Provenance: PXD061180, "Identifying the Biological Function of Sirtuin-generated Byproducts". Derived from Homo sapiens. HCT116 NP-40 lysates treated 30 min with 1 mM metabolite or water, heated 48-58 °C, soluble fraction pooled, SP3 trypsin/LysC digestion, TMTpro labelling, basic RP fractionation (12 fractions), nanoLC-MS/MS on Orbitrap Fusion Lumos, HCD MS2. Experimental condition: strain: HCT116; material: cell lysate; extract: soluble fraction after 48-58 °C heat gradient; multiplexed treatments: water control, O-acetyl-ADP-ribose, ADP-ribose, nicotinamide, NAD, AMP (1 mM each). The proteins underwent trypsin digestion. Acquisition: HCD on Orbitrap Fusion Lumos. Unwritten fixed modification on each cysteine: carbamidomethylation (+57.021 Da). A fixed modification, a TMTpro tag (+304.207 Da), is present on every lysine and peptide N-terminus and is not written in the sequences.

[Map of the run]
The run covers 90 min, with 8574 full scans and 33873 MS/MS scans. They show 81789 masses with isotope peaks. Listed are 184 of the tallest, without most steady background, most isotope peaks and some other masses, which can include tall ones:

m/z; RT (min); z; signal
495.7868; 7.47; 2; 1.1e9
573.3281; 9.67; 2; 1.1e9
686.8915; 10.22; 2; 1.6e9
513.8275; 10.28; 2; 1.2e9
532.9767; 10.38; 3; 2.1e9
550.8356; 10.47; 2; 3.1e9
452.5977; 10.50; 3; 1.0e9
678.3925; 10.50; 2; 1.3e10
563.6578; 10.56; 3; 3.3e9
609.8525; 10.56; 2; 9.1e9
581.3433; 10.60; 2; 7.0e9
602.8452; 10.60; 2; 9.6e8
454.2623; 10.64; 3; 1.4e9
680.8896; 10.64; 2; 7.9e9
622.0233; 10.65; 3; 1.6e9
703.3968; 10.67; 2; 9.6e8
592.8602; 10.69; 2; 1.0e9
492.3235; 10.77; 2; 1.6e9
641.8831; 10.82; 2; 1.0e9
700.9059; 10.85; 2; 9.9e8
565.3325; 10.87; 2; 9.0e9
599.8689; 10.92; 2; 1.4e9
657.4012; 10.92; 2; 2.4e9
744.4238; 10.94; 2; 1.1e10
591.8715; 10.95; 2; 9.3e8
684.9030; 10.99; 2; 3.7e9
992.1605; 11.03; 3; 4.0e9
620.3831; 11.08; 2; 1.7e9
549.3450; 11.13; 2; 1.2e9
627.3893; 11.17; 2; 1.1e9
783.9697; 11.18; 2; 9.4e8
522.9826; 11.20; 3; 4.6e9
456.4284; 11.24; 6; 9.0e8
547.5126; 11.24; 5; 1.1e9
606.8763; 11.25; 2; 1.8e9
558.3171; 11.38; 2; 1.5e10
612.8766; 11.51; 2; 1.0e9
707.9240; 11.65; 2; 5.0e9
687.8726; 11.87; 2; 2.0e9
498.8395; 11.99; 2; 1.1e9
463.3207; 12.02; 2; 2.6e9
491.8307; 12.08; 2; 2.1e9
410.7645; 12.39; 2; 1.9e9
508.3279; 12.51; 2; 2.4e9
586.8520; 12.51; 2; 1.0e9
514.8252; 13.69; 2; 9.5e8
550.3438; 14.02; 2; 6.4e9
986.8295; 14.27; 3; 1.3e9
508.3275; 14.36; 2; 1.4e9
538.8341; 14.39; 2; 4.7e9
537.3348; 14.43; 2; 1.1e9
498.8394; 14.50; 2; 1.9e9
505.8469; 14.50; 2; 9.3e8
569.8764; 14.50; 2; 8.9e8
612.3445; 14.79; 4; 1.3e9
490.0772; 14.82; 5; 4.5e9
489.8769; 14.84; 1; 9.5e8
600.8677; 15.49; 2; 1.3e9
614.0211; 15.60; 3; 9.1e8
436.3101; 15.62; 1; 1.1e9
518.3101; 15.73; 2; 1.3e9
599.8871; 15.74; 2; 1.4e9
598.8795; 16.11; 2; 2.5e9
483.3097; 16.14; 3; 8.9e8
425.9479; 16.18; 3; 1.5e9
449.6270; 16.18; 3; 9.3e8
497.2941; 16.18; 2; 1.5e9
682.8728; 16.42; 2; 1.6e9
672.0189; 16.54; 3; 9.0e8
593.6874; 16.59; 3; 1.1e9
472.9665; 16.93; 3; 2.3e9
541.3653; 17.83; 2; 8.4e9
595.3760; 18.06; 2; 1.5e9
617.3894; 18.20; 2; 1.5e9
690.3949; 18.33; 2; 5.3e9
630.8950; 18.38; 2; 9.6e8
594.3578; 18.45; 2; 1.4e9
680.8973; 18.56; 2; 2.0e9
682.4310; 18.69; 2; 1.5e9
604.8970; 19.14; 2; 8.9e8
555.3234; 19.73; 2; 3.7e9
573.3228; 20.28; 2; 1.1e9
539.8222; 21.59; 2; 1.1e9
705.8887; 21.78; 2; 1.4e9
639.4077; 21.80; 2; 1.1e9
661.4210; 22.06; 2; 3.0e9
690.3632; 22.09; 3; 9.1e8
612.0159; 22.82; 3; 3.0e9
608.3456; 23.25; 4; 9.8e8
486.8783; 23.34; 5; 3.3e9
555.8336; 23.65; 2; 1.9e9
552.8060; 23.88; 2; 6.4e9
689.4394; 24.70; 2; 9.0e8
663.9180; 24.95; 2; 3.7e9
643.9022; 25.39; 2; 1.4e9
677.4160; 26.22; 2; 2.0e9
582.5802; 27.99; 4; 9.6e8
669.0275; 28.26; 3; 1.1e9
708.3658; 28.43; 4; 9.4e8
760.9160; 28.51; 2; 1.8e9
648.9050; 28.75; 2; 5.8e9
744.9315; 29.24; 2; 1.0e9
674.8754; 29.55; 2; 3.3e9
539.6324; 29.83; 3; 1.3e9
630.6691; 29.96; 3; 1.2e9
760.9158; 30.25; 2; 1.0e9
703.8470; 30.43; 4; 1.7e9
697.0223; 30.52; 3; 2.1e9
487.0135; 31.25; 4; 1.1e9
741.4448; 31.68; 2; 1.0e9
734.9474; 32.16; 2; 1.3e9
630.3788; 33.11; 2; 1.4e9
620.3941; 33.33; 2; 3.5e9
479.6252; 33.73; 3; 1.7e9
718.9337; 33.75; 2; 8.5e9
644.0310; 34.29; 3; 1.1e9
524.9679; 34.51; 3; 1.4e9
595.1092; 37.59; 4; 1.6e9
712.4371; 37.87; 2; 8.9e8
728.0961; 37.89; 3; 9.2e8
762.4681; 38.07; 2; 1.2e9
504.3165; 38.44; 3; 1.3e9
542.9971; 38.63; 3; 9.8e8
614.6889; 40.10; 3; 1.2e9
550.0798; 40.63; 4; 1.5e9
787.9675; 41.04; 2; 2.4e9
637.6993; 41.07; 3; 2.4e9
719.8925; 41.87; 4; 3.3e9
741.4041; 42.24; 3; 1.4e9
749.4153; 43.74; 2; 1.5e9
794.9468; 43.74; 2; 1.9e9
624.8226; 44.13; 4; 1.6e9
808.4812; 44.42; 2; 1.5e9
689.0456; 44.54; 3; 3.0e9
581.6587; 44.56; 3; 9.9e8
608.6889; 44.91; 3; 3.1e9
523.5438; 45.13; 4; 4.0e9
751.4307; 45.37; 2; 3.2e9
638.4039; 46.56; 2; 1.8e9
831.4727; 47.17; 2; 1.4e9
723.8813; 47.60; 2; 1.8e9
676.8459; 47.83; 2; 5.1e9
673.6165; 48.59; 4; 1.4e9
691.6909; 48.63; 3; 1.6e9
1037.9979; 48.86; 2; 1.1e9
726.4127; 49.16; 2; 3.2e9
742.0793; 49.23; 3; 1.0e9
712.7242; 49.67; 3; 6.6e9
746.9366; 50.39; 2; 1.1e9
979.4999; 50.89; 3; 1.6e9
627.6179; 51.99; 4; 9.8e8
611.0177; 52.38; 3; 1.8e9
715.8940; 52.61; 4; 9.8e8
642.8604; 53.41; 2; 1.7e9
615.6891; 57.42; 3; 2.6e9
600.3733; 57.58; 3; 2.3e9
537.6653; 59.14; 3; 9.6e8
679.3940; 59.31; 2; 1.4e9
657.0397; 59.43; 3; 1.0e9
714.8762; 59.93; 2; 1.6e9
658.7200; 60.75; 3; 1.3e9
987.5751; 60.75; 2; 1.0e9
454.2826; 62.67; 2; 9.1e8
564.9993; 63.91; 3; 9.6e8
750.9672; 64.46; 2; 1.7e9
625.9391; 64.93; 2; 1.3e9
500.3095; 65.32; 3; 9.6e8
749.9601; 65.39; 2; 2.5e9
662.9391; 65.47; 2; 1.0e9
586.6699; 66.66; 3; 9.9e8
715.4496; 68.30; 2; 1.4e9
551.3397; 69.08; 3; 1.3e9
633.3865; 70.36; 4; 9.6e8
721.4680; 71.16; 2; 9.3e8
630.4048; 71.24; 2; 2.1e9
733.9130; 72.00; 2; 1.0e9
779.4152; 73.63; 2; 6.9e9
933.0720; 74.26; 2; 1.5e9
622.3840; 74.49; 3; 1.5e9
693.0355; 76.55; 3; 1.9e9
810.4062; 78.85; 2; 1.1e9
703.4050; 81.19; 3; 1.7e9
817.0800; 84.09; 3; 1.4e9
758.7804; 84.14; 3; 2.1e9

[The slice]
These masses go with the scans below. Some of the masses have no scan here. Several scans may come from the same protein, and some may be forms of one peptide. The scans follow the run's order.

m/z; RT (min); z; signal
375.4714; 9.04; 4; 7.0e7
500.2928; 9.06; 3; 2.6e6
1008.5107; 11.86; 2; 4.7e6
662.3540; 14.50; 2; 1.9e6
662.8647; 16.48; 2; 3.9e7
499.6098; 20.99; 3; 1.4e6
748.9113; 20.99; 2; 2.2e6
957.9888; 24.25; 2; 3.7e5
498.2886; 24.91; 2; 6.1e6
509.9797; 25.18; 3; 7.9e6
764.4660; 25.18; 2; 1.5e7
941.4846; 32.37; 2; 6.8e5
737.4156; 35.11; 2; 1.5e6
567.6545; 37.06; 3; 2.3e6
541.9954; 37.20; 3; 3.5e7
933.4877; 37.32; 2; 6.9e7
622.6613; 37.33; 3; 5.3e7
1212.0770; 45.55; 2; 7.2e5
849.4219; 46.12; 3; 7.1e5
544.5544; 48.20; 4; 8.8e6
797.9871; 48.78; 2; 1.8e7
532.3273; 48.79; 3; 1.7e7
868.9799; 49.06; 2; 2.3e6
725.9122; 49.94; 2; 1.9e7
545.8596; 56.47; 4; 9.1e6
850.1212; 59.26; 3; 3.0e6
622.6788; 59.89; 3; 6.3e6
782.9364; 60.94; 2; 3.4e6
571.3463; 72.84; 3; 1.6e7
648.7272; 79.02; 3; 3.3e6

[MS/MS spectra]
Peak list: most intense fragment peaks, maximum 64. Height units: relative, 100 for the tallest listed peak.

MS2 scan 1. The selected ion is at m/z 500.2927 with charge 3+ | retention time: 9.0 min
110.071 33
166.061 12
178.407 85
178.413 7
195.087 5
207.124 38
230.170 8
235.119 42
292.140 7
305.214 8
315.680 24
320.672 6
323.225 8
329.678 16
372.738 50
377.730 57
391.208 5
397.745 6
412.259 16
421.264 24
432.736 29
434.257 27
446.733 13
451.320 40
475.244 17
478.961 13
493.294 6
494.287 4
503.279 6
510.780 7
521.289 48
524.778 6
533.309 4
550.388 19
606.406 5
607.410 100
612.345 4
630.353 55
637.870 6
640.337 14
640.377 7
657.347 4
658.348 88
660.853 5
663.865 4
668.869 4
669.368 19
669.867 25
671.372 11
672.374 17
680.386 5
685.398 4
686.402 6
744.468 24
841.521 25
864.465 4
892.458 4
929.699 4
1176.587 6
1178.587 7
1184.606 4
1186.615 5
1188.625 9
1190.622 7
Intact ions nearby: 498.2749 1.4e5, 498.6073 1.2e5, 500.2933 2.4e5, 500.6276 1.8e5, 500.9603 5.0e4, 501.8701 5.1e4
Matches:
  ESHPHGVK - confident
Protein: Small acidic protein (SMAP, O00193)
Fragment annotation: y1 (451.320), y2 (550.388), y3 (607.410), y4 (744.468), y4 2+ (372.738), y5 (841.521), y5 2+ (421.264), y7 2+ (533.309), b1 (434.257), b2 (521.289), b3 (658.348), b3 2+ (329.678), b5 (892.458), b5 2+ (446.733), b6 2+ (475.244), b7 2+ (524.778), b2-H2O (503.279), b3-H2O (640.337), b3-H2O 2+ (320.672), a2 (493.294), a3 (630.353), a5 (864.465), precursor-H2O 3+ (494.287), int. HG (195.087), int. HP-CO (207.124), int. HP (235.119), int. PHG (292.140), int. PHGV (391.208), imm(H) (110.071), intact tag (305.214)

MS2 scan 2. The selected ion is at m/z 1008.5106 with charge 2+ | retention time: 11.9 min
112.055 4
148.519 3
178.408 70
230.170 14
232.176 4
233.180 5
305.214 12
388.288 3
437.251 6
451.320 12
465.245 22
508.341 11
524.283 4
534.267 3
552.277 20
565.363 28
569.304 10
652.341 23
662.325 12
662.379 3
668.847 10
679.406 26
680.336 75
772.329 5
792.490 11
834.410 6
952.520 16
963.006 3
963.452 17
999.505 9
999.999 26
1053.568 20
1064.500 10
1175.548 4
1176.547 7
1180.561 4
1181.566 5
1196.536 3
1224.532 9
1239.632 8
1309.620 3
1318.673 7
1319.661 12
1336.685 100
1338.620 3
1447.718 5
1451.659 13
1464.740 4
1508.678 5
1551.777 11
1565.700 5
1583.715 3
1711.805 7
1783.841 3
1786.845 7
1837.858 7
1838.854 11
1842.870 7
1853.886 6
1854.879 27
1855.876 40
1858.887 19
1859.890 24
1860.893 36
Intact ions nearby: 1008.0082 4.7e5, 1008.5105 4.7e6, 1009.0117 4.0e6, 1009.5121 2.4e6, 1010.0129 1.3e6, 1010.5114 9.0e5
Matches:
  CSQPGETCLNGGK - confident
Protein: Neurogenic locus notch homolog protein 1 (NOTCH1, P46531)
Fragment annotation: y1 (451.320), y2 (508.341), y3 (565.363), y4 (679.406), y5 (792.490), y6 (952.520), y7 (1053.568), y9 (1239.632), y10 (1336.685), y10 2+ (668.847), y11 (1464.740), y12 (1551.777), b1 (465.245), b2 (552.277), b3 (680.336), b5 (834.410), b6 (963.452), b7 (1064.500), b8 (1224.532), b10 (1451.659), b11 (1508.678), b12 (1565.700), y4-NH3 (662.379), y10-H2O (1318.673), y10-NH3 (1319.661), y11-NH3 (1447.718), b2-H2O (534.267), b3-H2O (662.325), a1 (437.251), a2 (524.283), a3 (652.341), a8 (1196.536), precursor-H2O 2+ (999.505), precursor-NH3 2+ (999.999), intact tag (305.214)

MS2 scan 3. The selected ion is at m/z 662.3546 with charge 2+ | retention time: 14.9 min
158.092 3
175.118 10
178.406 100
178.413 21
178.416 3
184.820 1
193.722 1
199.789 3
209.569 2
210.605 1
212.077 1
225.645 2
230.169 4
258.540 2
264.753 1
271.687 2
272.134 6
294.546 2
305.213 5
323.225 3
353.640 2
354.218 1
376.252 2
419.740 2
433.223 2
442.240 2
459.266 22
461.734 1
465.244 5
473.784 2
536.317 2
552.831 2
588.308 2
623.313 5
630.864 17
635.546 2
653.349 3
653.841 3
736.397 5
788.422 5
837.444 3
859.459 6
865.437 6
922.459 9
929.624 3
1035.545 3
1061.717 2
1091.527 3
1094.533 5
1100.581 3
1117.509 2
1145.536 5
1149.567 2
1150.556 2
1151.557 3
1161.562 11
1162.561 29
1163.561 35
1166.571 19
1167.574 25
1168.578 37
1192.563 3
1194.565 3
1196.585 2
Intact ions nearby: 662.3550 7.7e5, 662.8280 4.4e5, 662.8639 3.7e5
Matches:
  CASIEGINR - confident
Protein: Tyrosine--tRNA ligase, cytoplasmic (YARS1, P54577)
Fragment annotation: y1 (175.118), y4 (459.266), y5 (588.308), y7 (788.422), y8 (859.459), b1 (465.244), b3 (623.313), b4 (736.397), b5 (865.437), b6 (922.459), b7 (1035.545), y1-NH3 (158.092), y2-NH3 (272.134), y4-NH3 (442.240), a5 (837.444), precursor-H2O 2+ (653.349), precursor-NH3 2+ (653.841), intact tag (305.213)

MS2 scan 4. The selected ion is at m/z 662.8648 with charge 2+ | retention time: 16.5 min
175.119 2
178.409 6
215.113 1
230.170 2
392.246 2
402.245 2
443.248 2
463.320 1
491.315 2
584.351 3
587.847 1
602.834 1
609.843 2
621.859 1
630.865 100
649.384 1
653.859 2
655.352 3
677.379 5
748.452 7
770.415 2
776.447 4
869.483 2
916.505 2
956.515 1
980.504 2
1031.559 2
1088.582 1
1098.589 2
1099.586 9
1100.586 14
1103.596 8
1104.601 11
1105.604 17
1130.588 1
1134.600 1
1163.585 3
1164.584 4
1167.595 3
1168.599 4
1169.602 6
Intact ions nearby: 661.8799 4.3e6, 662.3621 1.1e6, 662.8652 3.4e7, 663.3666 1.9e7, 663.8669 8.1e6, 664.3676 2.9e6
Matches:
  SVGEVM[+15.9949]GIGR - probable
Protein: Multifunctional protein CAD (CAD, P27708)
Fragment annotation: y1 (175.119), y4 (402.245), b1 (392.246), b2 (491.315), b4 (677.379), b5 (776.447), b7 (980.504), y2-NH3 (215.113), y6-CH4SO (584.351), y8-CH4SO (770.415), y9-CH4SO (869.483), b7-CH4SO (916.505), a2 (463.320), a4 (649.384), a5 (748.452), precursor-CH4SO 2+ (630.865), precursor-H2O 2+ (653.859)

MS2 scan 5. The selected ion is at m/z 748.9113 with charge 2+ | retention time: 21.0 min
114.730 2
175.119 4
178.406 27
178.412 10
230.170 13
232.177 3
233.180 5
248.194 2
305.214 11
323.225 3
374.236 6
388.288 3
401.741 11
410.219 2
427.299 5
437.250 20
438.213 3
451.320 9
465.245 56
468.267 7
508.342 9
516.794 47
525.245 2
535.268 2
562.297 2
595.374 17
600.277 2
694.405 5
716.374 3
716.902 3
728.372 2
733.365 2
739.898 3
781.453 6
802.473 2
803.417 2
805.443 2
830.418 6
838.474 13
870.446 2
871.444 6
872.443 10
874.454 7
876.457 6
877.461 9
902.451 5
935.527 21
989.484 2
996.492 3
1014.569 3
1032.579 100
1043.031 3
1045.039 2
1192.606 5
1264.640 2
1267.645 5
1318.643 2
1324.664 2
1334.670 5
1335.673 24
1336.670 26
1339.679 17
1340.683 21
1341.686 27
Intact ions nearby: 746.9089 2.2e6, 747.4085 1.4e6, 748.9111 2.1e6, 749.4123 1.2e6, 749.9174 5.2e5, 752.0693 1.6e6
Matches:
  CPPGWSGK - confident
Protein: Neurogenic locus notch homolog protein 1 (NOTCH1, P46531)
Fragment annotation: y1 (451.320), y2 (508.342), y3 (595.374), y4 (781.453), y5 (838.474), y6 (935.527), y6 2+ (468.267), y7 (1032.579), y7 2+ (516.794), b1 (465.245), b2 (562.297), b4 (716.374), b5 (902.451), b6 (989.484), y7-H2O (1014.569), a1 (437.250), a5 (874.454), int. PPGW (438.213), int. PPGWS (525.245), intact tag (305.214)

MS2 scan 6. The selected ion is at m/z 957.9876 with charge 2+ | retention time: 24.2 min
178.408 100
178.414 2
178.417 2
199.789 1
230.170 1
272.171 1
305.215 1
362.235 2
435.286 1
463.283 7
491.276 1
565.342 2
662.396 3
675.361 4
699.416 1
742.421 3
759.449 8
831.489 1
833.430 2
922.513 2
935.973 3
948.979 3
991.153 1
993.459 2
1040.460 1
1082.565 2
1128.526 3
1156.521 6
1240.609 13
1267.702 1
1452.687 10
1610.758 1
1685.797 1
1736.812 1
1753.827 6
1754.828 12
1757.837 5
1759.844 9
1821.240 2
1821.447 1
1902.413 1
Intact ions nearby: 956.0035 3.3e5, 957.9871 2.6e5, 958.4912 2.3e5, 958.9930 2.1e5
Matches:
  GTPDGTCYPPPPVPR - confident
Protein: Multifunctional protein CAD (CAD, P27708)
Fragment annotation: y2 (272.171), y5 (565.342), y6 (662.396), y7 (759.449), y8 (922.513), y11 (1240.609), y13 (1452.687), b1 (362.235), b2 (463.283), b4 (675.361), b6 (833.430), b7 (993.459), b8 (1156.521), y7-NH3 (742.421), a2 (435.286), a8 (1128.526), precursor-H2O 2+ (948.979), intact tag (305.215)

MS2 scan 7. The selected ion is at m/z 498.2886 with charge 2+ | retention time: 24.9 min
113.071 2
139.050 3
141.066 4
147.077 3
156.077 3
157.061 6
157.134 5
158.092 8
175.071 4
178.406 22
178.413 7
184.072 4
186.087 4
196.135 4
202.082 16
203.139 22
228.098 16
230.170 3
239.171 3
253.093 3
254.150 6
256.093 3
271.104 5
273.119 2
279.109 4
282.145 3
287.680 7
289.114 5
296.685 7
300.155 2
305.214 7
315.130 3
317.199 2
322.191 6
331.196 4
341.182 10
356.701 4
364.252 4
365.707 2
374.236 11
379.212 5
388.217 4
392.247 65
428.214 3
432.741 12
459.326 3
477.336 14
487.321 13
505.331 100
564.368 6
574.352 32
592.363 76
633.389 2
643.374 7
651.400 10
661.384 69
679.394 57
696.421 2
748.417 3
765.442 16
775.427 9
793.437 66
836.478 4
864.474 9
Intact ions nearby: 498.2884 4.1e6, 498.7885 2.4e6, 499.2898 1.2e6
Matches:
  SISSNAL - confident
Protein: Phosphatidylinositol-3,5-bisphosphate 3-phosphatase MTMR14 (MTMR14, Q8NCE2)
Fragment annotation: y2 (203.139), b1 (392.247), b2 (505.331), b3 (592.363), b4 (679.394), b5 (793.437), b6 (864.474), y3-NH3 (300.155), b2-H2O (487.321), b3-H2O (574.352), b4-H2O (661.384), b5-H2O (775.427), a1 (364.252), a2 (477.336), a3 (564.368), a4 (651.400), a5 (765.442), a6 (836.478), int. SS-CO (147.077), int. SS-H2O (157.061), int. NA-CO (158.092), int. SS (175.071), int. SN-H2O (184.072), int. NA (186.087), int. SN (202.082), int. SSN-H2O (271.104), int. SNA (273.119), int. SSN (289.114), intact tag (305.214)

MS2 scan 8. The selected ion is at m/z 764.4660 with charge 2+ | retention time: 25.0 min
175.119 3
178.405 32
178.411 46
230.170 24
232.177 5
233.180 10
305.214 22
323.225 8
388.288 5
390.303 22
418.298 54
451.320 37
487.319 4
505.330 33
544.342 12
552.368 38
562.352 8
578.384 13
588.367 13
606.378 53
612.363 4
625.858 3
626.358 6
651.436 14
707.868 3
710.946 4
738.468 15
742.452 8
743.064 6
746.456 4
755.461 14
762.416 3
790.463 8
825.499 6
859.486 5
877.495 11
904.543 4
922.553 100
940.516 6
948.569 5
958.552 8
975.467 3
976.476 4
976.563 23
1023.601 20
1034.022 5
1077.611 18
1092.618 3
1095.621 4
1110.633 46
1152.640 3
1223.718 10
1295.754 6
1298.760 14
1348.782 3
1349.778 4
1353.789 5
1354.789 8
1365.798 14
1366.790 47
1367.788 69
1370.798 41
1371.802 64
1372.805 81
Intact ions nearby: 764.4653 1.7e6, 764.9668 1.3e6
Matches:
  LSTPSSVTK - confident
Protein: Zinc finger CCCH-type antiviral protein 1 (ZC3HAV1, Q7Z2W4)
Fragment annotation: y1 (451.320), y2 (552.368), y3 (651.436), y4 (738.468), y5 (825.499), y6 (922.553), y7 (1023.601), y8 (1110.633), b1 (418.298), b2 (505.330), b3 (606.378), b5 (790.463), b6 (877.495), b7 (976.563), b8 (1077.611), y6-H2O (904.543), y8-H2O (1092.618), b2-H2O (487.319), b3-H2O (588.367), b6-H2O (859.486), b7-H2O (958.552), a1 (390.303), a3 (578.384), a7 (948.569), precursor-H2O 2+ (755.461), intact tag (305.214)

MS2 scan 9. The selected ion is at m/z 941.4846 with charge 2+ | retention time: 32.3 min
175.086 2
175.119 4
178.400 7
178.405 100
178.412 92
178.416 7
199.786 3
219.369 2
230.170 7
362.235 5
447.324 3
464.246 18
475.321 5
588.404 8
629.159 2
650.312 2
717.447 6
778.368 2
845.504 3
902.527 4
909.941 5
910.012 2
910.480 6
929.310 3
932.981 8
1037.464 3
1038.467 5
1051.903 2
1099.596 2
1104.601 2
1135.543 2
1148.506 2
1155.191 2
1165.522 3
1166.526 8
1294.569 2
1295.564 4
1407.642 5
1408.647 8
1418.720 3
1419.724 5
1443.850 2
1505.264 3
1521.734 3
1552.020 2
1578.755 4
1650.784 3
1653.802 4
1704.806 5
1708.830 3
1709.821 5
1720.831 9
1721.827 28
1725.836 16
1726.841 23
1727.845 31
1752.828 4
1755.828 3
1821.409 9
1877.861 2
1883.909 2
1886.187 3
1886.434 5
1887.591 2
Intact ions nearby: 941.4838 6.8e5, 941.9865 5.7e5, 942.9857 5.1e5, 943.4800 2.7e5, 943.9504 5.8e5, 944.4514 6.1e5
Matches:
  GILEQGW[+15.9949]QADSTTR - probable
Protein: COP9 signalosome complex subunit 8 (COPS8, Q99627)
Fragment annotation: y1 (175.119), y4 (464.246), y6 (650.312), y7 (778.368), y9 (1037.464), y10 (1165.522), y11 (1294.569), y12 (1407.642), b1 (362.235), b2 (475.321), b3 (588.404), b4 (717.447), b5 (845.504), b6 (902.527), b7 (1104.601), b10 (1418.720), y10-NH3 (1148.506), a2 (447.324)

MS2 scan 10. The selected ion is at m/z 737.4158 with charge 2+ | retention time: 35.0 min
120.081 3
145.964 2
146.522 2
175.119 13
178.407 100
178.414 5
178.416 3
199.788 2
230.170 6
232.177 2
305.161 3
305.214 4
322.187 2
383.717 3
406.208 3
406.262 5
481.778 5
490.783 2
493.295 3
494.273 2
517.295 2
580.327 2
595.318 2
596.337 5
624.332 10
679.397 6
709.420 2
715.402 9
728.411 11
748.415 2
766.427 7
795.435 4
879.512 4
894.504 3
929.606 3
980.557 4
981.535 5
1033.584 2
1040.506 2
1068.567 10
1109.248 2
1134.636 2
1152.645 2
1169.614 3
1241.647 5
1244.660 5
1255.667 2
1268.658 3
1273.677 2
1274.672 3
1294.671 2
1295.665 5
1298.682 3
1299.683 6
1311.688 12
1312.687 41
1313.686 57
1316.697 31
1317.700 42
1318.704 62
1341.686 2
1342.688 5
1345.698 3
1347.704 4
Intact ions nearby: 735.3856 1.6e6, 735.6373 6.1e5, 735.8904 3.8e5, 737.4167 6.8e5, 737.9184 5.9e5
Matches:
  TSSVSLTATFR - confident
Protein: Zinc finger CCCH-type antiviral protein 1 (ZC3HAV1, Q7Z2W4)
Fragment annotation: y1 (175.119), y2 (322.187), y4 (494.273), y5 (595.318), y7 (795.435), y8 (894.504), y9 (981.535), y10 (1068.567), b1 (406.262), b2 (493.295), b3 (580.327), b4 (679.397), b5 (766.427), b6 (879.512), b7 (980.557), b9 (1152.645), y2-NH3 (305.161), y3-NH3 (406.208), b5-H2O (748.415), b8-H2O (1033.584), b9-H2O (1134.636), precursor-H2O 2+ (728.411), imm(F) (120.081), intact tag (305.214)

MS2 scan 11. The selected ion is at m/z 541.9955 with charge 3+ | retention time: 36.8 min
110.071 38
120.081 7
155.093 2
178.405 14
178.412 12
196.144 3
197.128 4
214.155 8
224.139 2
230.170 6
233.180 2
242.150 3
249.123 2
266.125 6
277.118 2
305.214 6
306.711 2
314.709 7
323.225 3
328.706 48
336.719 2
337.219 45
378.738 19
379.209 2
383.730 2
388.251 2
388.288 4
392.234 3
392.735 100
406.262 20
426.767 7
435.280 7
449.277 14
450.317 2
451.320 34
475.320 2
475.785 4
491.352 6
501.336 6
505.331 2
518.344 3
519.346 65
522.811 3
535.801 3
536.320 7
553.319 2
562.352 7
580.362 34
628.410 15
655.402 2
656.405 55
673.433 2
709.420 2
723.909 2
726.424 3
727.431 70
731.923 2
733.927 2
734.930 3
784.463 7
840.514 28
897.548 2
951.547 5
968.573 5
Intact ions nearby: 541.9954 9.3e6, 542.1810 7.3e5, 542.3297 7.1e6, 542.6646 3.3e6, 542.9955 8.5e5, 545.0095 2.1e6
Matches:
  TLHQIFEK - confident
Protein: Kinesin-like protein KIF11 (KIF11, P52732)
Fragment annotation: y1 (451.320), y2 (580.362), y3 (727.431), y4 (840.514), y5 (968.573), y6 2+ (553.319), b1 (406.262), b2 (519.346), b3 (656.405), b3 2+ (328.706), b4 (784.463), b4 2+ (392.735), b5 (897.548), b5 2+ (449.277), b6 2+ (522.811), y2-H2O (562.352), y3-H2O (709.420), y5-NH3 (951.547), y5-H2O 2+ (475.785), b2-H2O (501.336), b4-H2O 2+ (383.730), a2 (491.352), a3 (628.410), precursor-NH3 3+ (536.320), int. QI-CO (214.155), int. QI (242.150), int. FE-CO (249.123), int. HQ (266.125), int. FE (277.118), int. LHQ (379.209), imm(H) (110.071), imm(F) (120.081), intact tag (305.214)

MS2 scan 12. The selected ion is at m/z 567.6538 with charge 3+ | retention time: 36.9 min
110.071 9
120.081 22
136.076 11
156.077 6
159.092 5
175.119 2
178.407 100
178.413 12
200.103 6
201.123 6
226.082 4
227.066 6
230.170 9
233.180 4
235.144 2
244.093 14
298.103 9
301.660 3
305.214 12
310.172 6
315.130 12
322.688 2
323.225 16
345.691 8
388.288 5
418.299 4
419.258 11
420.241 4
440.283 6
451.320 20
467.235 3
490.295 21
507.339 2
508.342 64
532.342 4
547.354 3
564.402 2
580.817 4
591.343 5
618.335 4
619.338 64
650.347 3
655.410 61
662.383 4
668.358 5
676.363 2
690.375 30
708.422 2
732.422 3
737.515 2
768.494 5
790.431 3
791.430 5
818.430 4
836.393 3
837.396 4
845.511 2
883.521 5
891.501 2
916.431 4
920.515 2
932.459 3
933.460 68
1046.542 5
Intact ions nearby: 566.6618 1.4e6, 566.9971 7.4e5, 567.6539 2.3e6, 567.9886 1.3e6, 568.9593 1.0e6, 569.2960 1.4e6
Matches:
  NAEAQDIFGK - confident
Protein: Kinesin-like protein KIF11 (KIF11, P52732)
Fragment annotation: y1 (451.320), y2 (508.342), y3 (655.410), y4 (768.494), y5 (883.521), b1 (419.258), b2 (490.295), b3 (619.338), b4 (690.375), b5 (818.430), b6 (933.460), b7 (1046.542), b6-NH3 (916.431), a3 (591.343), a4 (662.383), int. AQ (200.103), int. QD (244.093), int. AQD (315.130), imm(F) (120.081), intact tag (305.214)

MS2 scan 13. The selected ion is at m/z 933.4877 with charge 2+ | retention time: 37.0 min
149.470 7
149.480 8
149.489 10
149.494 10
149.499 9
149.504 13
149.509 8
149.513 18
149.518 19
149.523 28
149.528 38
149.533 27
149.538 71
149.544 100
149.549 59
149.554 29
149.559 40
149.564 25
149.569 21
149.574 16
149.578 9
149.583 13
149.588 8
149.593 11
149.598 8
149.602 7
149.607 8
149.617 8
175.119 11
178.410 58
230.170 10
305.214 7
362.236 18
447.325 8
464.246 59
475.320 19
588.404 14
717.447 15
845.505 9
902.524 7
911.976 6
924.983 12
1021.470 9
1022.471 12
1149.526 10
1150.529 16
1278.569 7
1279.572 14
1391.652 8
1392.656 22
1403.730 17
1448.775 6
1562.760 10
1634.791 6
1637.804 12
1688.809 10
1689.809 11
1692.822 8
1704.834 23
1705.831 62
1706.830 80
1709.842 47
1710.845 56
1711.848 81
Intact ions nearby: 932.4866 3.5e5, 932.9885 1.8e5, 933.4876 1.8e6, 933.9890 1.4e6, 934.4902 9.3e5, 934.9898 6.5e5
Compared with scan 9, this peptide measures about 15.99 Da lighter. Shared peaks include that scan's b1, b2, b3, b4, b5, b6, y1 and y4. Shifted by that mass: that scan's y9 to 1021.470, y10 to 1149.526, y11 to 1278.569, y12 to 1391.652.
Matches:
  GILEQGWQADSTTR - probable
Protein: COP9 signalosome complex subunit 8 (COPS8, Q99627)
Fragment annotation: y1 (175.119), y4 (464.246), y9 (1021.470), y10 (1149.526), y11 (1278.569), y12 (1391.652), b1 (362.236), b2 (475.320), b3 (588.404), b4 (717.447), b5 (845.505), b6 (902.524), a2 (447.325), intact tag (305.214)

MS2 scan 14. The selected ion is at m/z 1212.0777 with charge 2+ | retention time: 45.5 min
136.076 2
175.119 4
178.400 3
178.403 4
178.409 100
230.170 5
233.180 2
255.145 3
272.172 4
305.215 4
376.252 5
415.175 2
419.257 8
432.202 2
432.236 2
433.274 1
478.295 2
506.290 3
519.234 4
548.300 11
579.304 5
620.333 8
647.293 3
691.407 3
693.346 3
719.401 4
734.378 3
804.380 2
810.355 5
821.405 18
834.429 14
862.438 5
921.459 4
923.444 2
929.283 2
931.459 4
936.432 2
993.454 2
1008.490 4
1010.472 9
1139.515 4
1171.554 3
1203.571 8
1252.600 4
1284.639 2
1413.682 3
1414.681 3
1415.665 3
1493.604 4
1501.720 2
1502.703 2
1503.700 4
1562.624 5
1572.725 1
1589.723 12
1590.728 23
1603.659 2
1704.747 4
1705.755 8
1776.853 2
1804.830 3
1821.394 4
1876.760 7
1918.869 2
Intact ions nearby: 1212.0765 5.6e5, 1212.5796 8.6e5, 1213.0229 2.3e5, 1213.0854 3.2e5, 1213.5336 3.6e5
Matches:
  NSNVDSSYLESLYQSCPR - confident
Protein: Zinc finger CCCH-type antiviral protein 1 (ZC3HAV1, Q7Z2W4)
Fragment annotation: y1 (175.119), y2 (272.172), y3 (432.202), y4 (519.234), y5 (647.293), y6 (810.355), y7 (923.444), y8 (1010.472), y9 (1139.515), y10 (1252.600), y11 (1415.665), y12 (1502.703), y13 (1589.723), y14 (1704.747), b1 (419.257), b2 (506.290), b3 (620.333), b4 (719.401), b5 (834.429), b6 (921.459), b7 (1008.490), b8 (1171.554), b9 (1284.639), b10 (1413.682), b13 (1776.853), y2-NH3 (255.145), y3-NH3 (415.175), y8-NH3 (993.454), a2 (478.295), a4 (691.407), precursor-NH3 2+ (1203.571), imm(Y) (136.076), intact tag (305.215), b10 isotope (1414.681), y13 isotope (1590.728), y14 isotope (1705.755)

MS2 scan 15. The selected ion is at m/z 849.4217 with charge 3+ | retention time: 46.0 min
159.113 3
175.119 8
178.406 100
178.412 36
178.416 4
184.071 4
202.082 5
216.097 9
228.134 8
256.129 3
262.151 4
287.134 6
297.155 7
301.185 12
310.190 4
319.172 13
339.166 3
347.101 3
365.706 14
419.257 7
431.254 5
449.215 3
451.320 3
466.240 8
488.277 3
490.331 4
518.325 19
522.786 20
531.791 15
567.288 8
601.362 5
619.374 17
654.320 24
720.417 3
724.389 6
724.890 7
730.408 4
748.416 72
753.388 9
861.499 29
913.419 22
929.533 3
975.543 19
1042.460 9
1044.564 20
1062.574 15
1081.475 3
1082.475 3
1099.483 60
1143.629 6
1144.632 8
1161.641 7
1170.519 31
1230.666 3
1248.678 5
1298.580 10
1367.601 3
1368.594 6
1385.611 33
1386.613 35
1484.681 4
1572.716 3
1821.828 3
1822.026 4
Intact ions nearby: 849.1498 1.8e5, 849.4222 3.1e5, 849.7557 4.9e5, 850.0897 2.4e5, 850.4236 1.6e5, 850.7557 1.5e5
Matches:
  NVTELNSVSQAGECVSTFGSR - confident
Protein: Trafficking protein particle complex subunit 13 (TRAPPC13, A5PLN9)
Fragment annotation: y1 (175.119), y2 (262.151), y3 (319.172), y4 (466.240), y5 (567.288), y6 (654.320), y7 (753.388), y8 (913.419), y9 (1042.460), y10 (1099.483), y11 (1170.519), y12 (1298.580), y13 (1385.611), y14 (1484.681), b1 (419.257), b2 (518.325), b3 (619.374), b4 (748.416), b5 (861.499), b6 (975.543), b7 (1062.574), b8 (1161.641), b9 (1248.678), y4-NH3 (449.215), y10-H2O (1081.475), y13-H2O (1367.601), y13-NH3 (1368.594), b3-H2O (601.362), b4-H2O (730.408), b7-H2O (1044.564), b8-H2O (1143.629), b9-H2O (1230.666), a2 (490.331), a4 (720.417), int. NS-H2O (184.071), int. NS (202.082), int. SQ (216.097), int. LN (228.134), int. SQA (287.134), int. GEC (347.101), y10-H2O isotope (1082.475), b8-H2O isotope (1144.632), y13 isotope (1386.613)

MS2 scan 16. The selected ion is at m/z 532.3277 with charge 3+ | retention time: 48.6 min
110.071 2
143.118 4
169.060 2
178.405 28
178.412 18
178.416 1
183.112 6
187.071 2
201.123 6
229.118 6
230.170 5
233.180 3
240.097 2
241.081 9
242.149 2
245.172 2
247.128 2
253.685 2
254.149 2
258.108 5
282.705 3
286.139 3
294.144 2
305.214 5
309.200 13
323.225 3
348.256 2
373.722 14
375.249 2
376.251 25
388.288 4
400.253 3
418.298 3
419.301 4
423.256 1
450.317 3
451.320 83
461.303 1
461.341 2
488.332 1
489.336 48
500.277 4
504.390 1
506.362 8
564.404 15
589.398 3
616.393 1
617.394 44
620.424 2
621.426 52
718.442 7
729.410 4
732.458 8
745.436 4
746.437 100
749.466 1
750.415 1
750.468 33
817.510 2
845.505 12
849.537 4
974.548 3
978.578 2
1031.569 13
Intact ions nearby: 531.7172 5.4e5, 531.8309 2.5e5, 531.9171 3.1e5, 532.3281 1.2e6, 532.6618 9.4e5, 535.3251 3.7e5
Matches:
  ALQEVEGLK - confident
Protein: CD166 antigen (ALCAM, Q13740)
Fragment annotation: y1 (451.320), y2 (564.404), y2 2+ (282.705), y3 (621.426), y4 (750.468), y5 (849.537), y6 (978.578), b1 (376.251), b2 (489.336), b3 (617.394), b4 (746.437), b5 (845.505), b6 (974.548), b7 (1031.569), y4-H2O (732.458), b4-NH3 (729.410), a1 (348.256), a2 (461.341), a3 (589.398), a4 (718.442), a5 (817.510), int. EG-H2O (169.060), int. EG (187.071), int. EV-CO (201.123), int. EV (229.118), int. QE-H2O (240.097), int. LQ (242.149), int. QE (258.108), int. VEG (286.139), intact tag (305.214)

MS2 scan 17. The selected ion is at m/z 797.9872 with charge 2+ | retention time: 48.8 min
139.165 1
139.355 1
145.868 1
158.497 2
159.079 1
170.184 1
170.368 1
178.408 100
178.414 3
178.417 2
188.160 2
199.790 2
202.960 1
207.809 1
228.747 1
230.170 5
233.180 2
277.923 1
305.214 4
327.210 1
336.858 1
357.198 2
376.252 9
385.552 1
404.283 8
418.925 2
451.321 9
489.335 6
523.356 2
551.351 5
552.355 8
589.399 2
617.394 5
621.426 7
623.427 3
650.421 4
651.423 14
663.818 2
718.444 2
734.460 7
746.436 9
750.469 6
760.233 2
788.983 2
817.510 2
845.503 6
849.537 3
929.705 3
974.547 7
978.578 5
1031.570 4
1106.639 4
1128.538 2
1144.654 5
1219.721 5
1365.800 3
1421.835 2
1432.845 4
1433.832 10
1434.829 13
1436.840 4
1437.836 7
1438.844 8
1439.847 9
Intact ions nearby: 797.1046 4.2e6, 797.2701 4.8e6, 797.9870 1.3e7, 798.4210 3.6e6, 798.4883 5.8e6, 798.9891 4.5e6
The same neutral mass as scan 16, in a different charge state and at about the same time. The peaks in common include scan 16's b5, b6, b7, y1, y3, y4, y5 and y6.
Matches:
  ALQEVEGLK - confident
Protein: CD166 antigen (ALCAM, Q13740)
Fragment annotation: y1 (451.321), y3 (621.426), y4 (750.469), y5 (849.537), y6 (978.578), y7 (1106.639), y8 (1219.721), b1 (376.252), b2 (489.335), b3 (617.394), b4 (746.436), b5 (845.503), b6 (974.547), b7 (1031.570), b8 (1144.654), a3 (589.399), a4 (718.444), a5 (817.510), precursor-H2O 2+ (788.983), intact tag (305.214)

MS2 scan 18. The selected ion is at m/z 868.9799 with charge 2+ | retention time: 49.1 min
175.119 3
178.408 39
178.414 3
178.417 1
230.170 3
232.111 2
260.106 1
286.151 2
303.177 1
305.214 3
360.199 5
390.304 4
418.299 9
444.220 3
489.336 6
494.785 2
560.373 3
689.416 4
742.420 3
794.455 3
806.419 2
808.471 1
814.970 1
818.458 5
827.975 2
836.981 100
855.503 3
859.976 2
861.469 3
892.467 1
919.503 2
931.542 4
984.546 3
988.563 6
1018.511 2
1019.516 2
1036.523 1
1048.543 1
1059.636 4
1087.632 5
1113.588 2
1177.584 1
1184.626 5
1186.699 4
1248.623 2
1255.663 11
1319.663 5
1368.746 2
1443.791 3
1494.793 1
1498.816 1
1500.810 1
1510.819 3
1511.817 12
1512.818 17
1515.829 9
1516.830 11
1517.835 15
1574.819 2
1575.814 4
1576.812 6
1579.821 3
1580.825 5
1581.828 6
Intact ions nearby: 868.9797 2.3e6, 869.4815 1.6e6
Matches:
  LAAEELGVVTM[+15.9949]QR - confident
Protein: VWFA and cache domain-containing protein 1 (CACHD1, Q5VU97)
Fragment annotation: y1 (175.119), y2 (303.177), y7 (806.419), y8 (919.503), y9 (1048.543), y10 (1177.584), y11 (1248.623), y12 (1319.663), b1 (418.299), b2 (489.336), b3 (560.373), b4 (689.416), b5 (818.458), b6 (931.542), b7 (988.563), b8 (1087.632), b9 (1186.699), y2-NH3 (286.151), y7-CH4SO (742.420), y8-CH4SO (855.503), y9-CH4SO (984.546), y10-CH4SO (1113.588), y11-CH4SO (1184.626), y12-CH4SO (1255.663), a1 (390.304), a8 (1059.636), precursor-CH4SO 2+ (836.981), precursor-H2O 2+ (859.976), intact tag (305.214)

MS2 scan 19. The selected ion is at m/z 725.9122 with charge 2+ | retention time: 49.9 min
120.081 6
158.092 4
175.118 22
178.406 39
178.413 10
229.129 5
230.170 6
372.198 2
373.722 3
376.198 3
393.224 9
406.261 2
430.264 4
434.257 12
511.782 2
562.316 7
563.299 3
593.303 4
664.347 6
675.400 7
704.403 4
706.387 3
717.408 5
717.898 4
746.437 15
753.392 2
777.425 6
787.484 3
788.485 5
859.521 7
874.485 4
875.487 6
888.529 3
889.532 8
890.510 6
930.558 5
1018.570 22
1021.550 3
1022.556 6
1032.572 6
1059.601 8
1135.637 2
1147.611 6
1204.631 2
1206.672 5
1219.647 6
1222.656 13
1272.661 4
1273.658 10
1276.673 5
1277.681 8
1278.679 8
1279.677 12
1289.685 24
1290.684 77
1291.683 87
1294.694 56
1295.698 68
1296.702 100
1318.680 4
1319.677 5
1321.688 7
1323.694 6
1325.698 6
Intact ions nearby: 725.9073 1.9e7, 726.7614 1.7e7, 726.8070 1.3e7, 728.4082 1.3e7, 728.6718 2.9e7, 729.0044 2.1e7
Matches:
  EETPLFLAAR - probable
Protein: Neurogenic locus notch homolog protein 1 (NOTCH1, P46531) (or a close relative)
Fragment annotation: y1 (175.118), y7 (787.484), y8 (888.529), b1 (434.257), b2 (563.299), b3 (664.347), b5 (874.485), b6 (1021.550), y1-NH3 (158.092), y2-NH3 (229.129), a1 (406.261), precursor-NH3 2+ (717.408), imm(F) (120.081)
Likely also present: EQLAIAEFAR, 2+, precursor 726.41. Ions: y3 (393.224), b2 (562.316), y5 (593.303), b3 (675.400), y6 (706.387), b4 (746.437), y7 (777.425), b5 (859.521), y8 (890.510), b6 (930.558), y9 (1018.570), b7 (1059.601), b8 (1206.672)

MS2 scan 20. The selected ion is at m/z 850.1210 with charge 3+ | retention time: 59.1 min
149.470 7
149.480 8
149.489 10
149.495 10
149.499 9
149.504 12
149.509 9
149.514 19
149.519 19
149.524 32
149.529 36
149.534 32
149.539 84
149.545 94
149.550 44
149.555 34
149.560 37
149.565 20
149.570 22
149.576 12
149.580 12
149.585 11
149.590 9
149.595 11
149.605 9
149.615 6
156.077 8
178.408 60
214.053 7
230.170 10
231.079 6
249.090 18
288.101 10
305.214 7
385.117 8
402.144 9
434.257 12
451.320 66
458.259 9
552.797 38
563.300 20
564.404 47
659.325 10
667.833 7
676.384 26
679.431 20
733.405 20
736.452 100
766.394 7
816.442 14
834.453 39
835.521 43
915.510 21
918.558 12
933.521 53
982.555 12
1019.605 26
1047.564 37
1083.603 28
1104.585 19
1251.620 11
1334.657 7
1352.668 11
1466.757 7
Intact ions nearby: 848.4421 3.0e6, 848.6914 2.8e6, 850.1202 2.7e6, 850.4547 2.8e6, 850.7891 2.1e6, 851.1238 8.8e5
Matches:
  EELGTVNGM[+15.9949]TITM[+15.9949]VGDLK - confident
Protein: Multifunctional protein CAD (CAD, P27708)
Fragment annotation: y1 (451.320), y2 (564.404), y3 (679.431), y4 (736.452), y5 (835.521), y6 (982.555), y7 (1083.603), b1 (434.257), b2 (563.300), b3 (676.384), b4 (733.405), b5 (834.453), b6 (933.521), b7 (1047.564), b8 (1104.585), b9 (1251.620), b10 (1352.668), y6-CH4SO (918.558), y7-CH4SO (1019.605), b5-H2O (816.442), b6-H2O (915.510), b10-H2O (1334.657), int. M[+15.9949]T-H2O (231.079), int. M[+15.9949]T (249.090), intact tag (305.214)

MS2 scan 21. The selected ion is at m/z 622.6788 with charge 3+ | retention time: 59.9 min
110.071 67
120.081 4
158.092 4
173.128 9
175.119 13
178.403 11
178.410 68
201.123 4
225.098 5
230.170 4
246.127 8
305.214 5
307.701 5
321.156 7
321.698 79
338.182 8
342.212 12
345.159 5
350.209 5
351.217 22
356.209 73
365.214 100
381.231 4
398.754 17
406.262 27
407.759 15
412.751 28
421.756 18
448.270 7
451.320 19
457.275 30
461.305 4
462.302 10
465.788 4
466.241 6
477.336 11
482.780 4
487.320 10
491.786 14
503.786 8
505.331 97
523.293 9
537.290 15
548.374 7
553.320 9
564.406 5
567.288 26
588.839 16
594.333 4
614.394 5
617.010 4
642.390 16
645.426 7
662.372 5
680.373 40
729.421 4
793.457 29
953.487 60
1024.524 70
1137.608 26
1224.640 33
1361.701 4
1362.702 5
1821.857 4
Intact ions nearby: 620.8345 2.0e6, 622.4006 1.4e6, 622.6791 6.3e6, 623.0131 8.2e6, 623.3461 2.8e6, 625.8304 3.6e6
Matches:
  TVHSLACLLTQYR - confident
Protein: Multifunctional protein CAD (CAD, P27708)
Fragment annotation: y1 (175.119), y2 (338.182), y3 (466.241), y4 (567.288), y5 (680.373), y6 (793.457), y7 (953.487), y8 (1024.524), y9 (1137.608), y10 (1224.640), y11 (1361.701), b1 (406.262), b2 (505.331), b3 (642.390), b3 2+ (321.698), b4 (729.421), b4 2+ (365.214), b5 2+ (421.756), b6 2+ (457.275), b7 2+ (537.290), y1-NH3 (158.092), y2-NH3 (321.156), b2-H2O (487.320), b4-H2O 2+ (356.209), b5-H2O 2+ (412.751), b6-H2O 2+ (448.270), a2 (477.336), a3 (614.394), precursor-NH3 3+ (617.010), int. SL-CO (173.128), int. SL (201.123), int. HS (225.098), int. LAC (345.159), imm(H) (110.071), intact tag (305.214), y11 isotope (1362.702)

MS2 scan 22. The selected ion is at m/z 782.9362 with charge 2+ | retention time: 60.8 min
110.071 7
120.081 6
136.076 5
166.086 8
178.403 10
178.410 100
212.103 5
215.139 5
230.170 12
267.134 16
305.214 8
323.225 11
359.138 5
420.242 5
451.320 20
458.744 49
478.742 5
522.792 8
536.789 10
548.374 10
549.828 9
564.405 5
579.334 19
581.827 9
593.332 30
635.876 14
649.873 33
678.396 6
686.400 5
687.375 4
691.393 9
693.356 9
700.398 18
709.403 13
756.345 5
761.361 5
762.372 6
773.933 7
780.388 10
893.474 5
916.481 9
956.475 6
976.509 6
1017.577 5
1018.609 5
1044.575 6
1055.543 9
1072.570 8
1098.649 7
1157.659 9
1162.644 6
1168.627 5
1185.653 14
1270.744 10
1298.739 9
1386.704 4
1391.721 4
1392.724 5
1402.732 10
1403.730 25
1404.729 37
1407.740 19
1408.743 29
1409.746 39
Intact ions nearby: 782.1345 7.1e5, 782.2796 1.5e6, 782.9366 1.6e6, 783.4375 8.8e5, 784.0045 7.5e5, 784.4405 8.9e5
Matches:
  NERPDGVLLTF - confident
Protein: Multifunctional protein CAD (CAD, P27708)
Fragment annotation: y1 (166.086), y2 (267.134), y9 (1017.577), b5 (916.481), b5 2+ (458.744), b7 (1072.570), b7 2+ (536.789), b8 (1185.653), b8 2+ (593.332), b9 (1298.739), b9 2+ (649.873), b10 2+ (700.398), b3-NH3 (687.375), b6-NH3 (956.475), b6-NH3 2+ (478.742), b7-NH3 (1055.543), b8-NH3 (1168.627), b10-H2O 2+ (691.393), a7 (1044.575), a8 (1157.659), a9 (1270.744), precursor-H2O 2+ (773.933), imm(F) (120.081), intact tag (305.214)

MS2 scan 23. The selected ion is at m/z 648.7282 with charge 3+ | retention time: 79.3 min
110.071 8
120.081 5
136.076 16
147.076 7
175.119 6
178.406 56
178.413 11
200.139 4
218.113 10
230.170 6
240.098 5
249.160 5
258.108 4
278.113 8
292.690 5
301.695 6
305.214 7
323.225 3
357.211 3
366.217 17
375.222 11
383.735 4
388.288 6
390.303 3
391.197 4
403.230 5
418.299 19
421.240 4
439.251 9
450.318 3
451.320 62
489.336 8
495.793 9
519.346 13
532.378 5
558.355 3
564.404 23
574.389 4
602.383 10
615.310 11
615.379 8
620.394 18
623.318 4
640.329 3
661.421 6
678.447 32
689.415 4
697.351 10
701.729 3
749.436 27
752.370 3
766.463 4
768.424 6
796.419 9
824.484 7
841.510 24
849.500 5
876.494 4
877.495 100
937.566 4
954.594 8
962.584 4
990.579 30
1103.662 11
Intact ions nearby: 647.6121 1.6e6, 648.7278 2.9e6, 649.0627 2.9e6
Matches:
  LTTEQILYNIK - confident
Protein: Akirin-2 (AKIRIN2, Q53H80)
Fragment annotation: y1 (451.320), y2 (564.404), y3 (678.447), y4 (841.510), y5 (954.594), b1 (418.299), b2 (519.346), b3 (620.394), b4 (749.436), b5 (877.495), b6 (990.579), b7 (1103.662), y3-NH3 (661.421), y4-NH3 (824.484), y5-NH3 (937.566), b3-H2O (602.383), a1 (390.303), a5 (849.500), a6 (962.584), int. EQ-H2O (240.098), int. EQ (258.108), int. YN (278.113), int. LYN (391.197), imm(Y) (136.076), intact tag (305.214)

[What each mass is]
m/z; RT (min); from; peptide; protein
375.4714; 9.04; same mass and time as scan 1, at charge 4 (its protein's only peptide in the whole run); ESHPHGVK; SMAP (rests on one peptide)
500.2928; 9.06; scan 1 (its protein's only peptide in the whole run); ESHPHGVK; SMAP (rests on one peptide)
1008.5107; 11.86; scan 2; CSQPGETCLNGGK; NOTCH1
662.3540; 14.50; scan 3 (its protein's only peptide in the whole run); CASIEGINR; YARS1 (rests on one peptide)
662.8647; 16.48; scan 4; SVGEVM[+15.9949]GIGR; CAD
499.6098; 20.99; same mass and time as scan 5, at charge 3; CPPGWSGK; NOTCH1
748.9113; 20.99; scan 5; CPPGWSGK; NOTCH1
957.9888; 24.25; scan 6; GTPDGTCYPPPPVPR; CAD
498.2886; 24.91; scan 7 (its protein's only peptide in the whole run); SISSNAL; MTMR14 (rests on one peptide)
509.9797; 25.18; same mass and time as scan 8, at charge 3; LSTPSSVTK; ZC3HAV1
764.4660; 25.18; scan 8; LSTPSSVTK; ZC3HAV1
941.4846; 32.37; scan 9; GILEQGW[+15.9949]QADSTTR; COPS8
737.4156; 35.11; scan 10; TSSVSLTATFR; ZC3HAV1
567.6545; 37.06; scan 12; NAEAQDIFGK; KIF11
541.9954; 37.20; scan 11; TLHQIFEK; KIF11
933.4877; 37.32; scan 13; GILEQGWQADSTTR; COPS8
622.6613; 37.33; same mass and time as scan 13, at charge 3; GILEQGWQADSTTR; COPS8
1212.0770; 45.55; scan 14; NSNVDSSYLESLYQSCPR; ZC3HAV1
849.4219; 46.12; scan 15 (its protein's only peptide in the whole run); NVTELNSVSQAGECVSTFGSR; TRAPPC13 (rests on one peptide)
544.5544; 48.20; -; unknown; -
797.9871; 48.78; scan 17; ALQEVEGLK; ALCAM
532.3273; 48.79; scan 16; ALQEVEGLK; ALCAM
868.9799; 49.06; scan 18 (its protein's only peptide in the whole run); LAAEELGVVTM[+15.9949]QR; CACHD1 (rests on one peptide)
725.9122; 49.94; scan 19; EETPLFLAAR; NOTCH1 (or a close relative)
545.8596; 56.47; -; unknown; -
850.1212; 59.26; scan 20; EELGTVNGM[+15.9949]TITM[+15.9949]VGDLK; CAD
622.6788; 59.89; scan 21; TVHSLACLLTQYR; CAD
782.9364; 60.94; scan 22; NERPDGVLLTF; CAD
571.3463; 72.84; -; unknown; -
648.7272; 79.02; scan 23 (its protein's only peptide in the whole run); LTTEQILYNIK; AKIRIN2 (rests on one peptide)

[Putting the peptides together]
- Scans 2, 5 and 19: 3 peptides of Neurogenic locus notch homolog protein 1 (NOTCH1, P46531). These scans cover residues 24-36, 129-136 and 2061-2070 of its 2555 residues. 1 of the peptides could also come from a close relative.
- Scans 4, 6, 20, 21 and 22: 5 peptides of Multifunctional protein CAD (CAD, P27708). These scans cover residues 466-476, 761-770, 1883-1897, 2065-2082 and 2086-2098 of its 2225 residues.
- Scans 8, 10 and 14: 3 peptides of Zinc finger CCCH-type antiviral protein 1 (ZC3HAV1, Q7Z2W4). These scans cover residues 589-597, 630-647 and 705-715 of its 902 residues.
- Scans 11 and 12: 2 peptides of Kinesin-like protein KIF11 (KIF11, P52732). These scans cover residues 139-146 and 527-536 of its 1056 residues.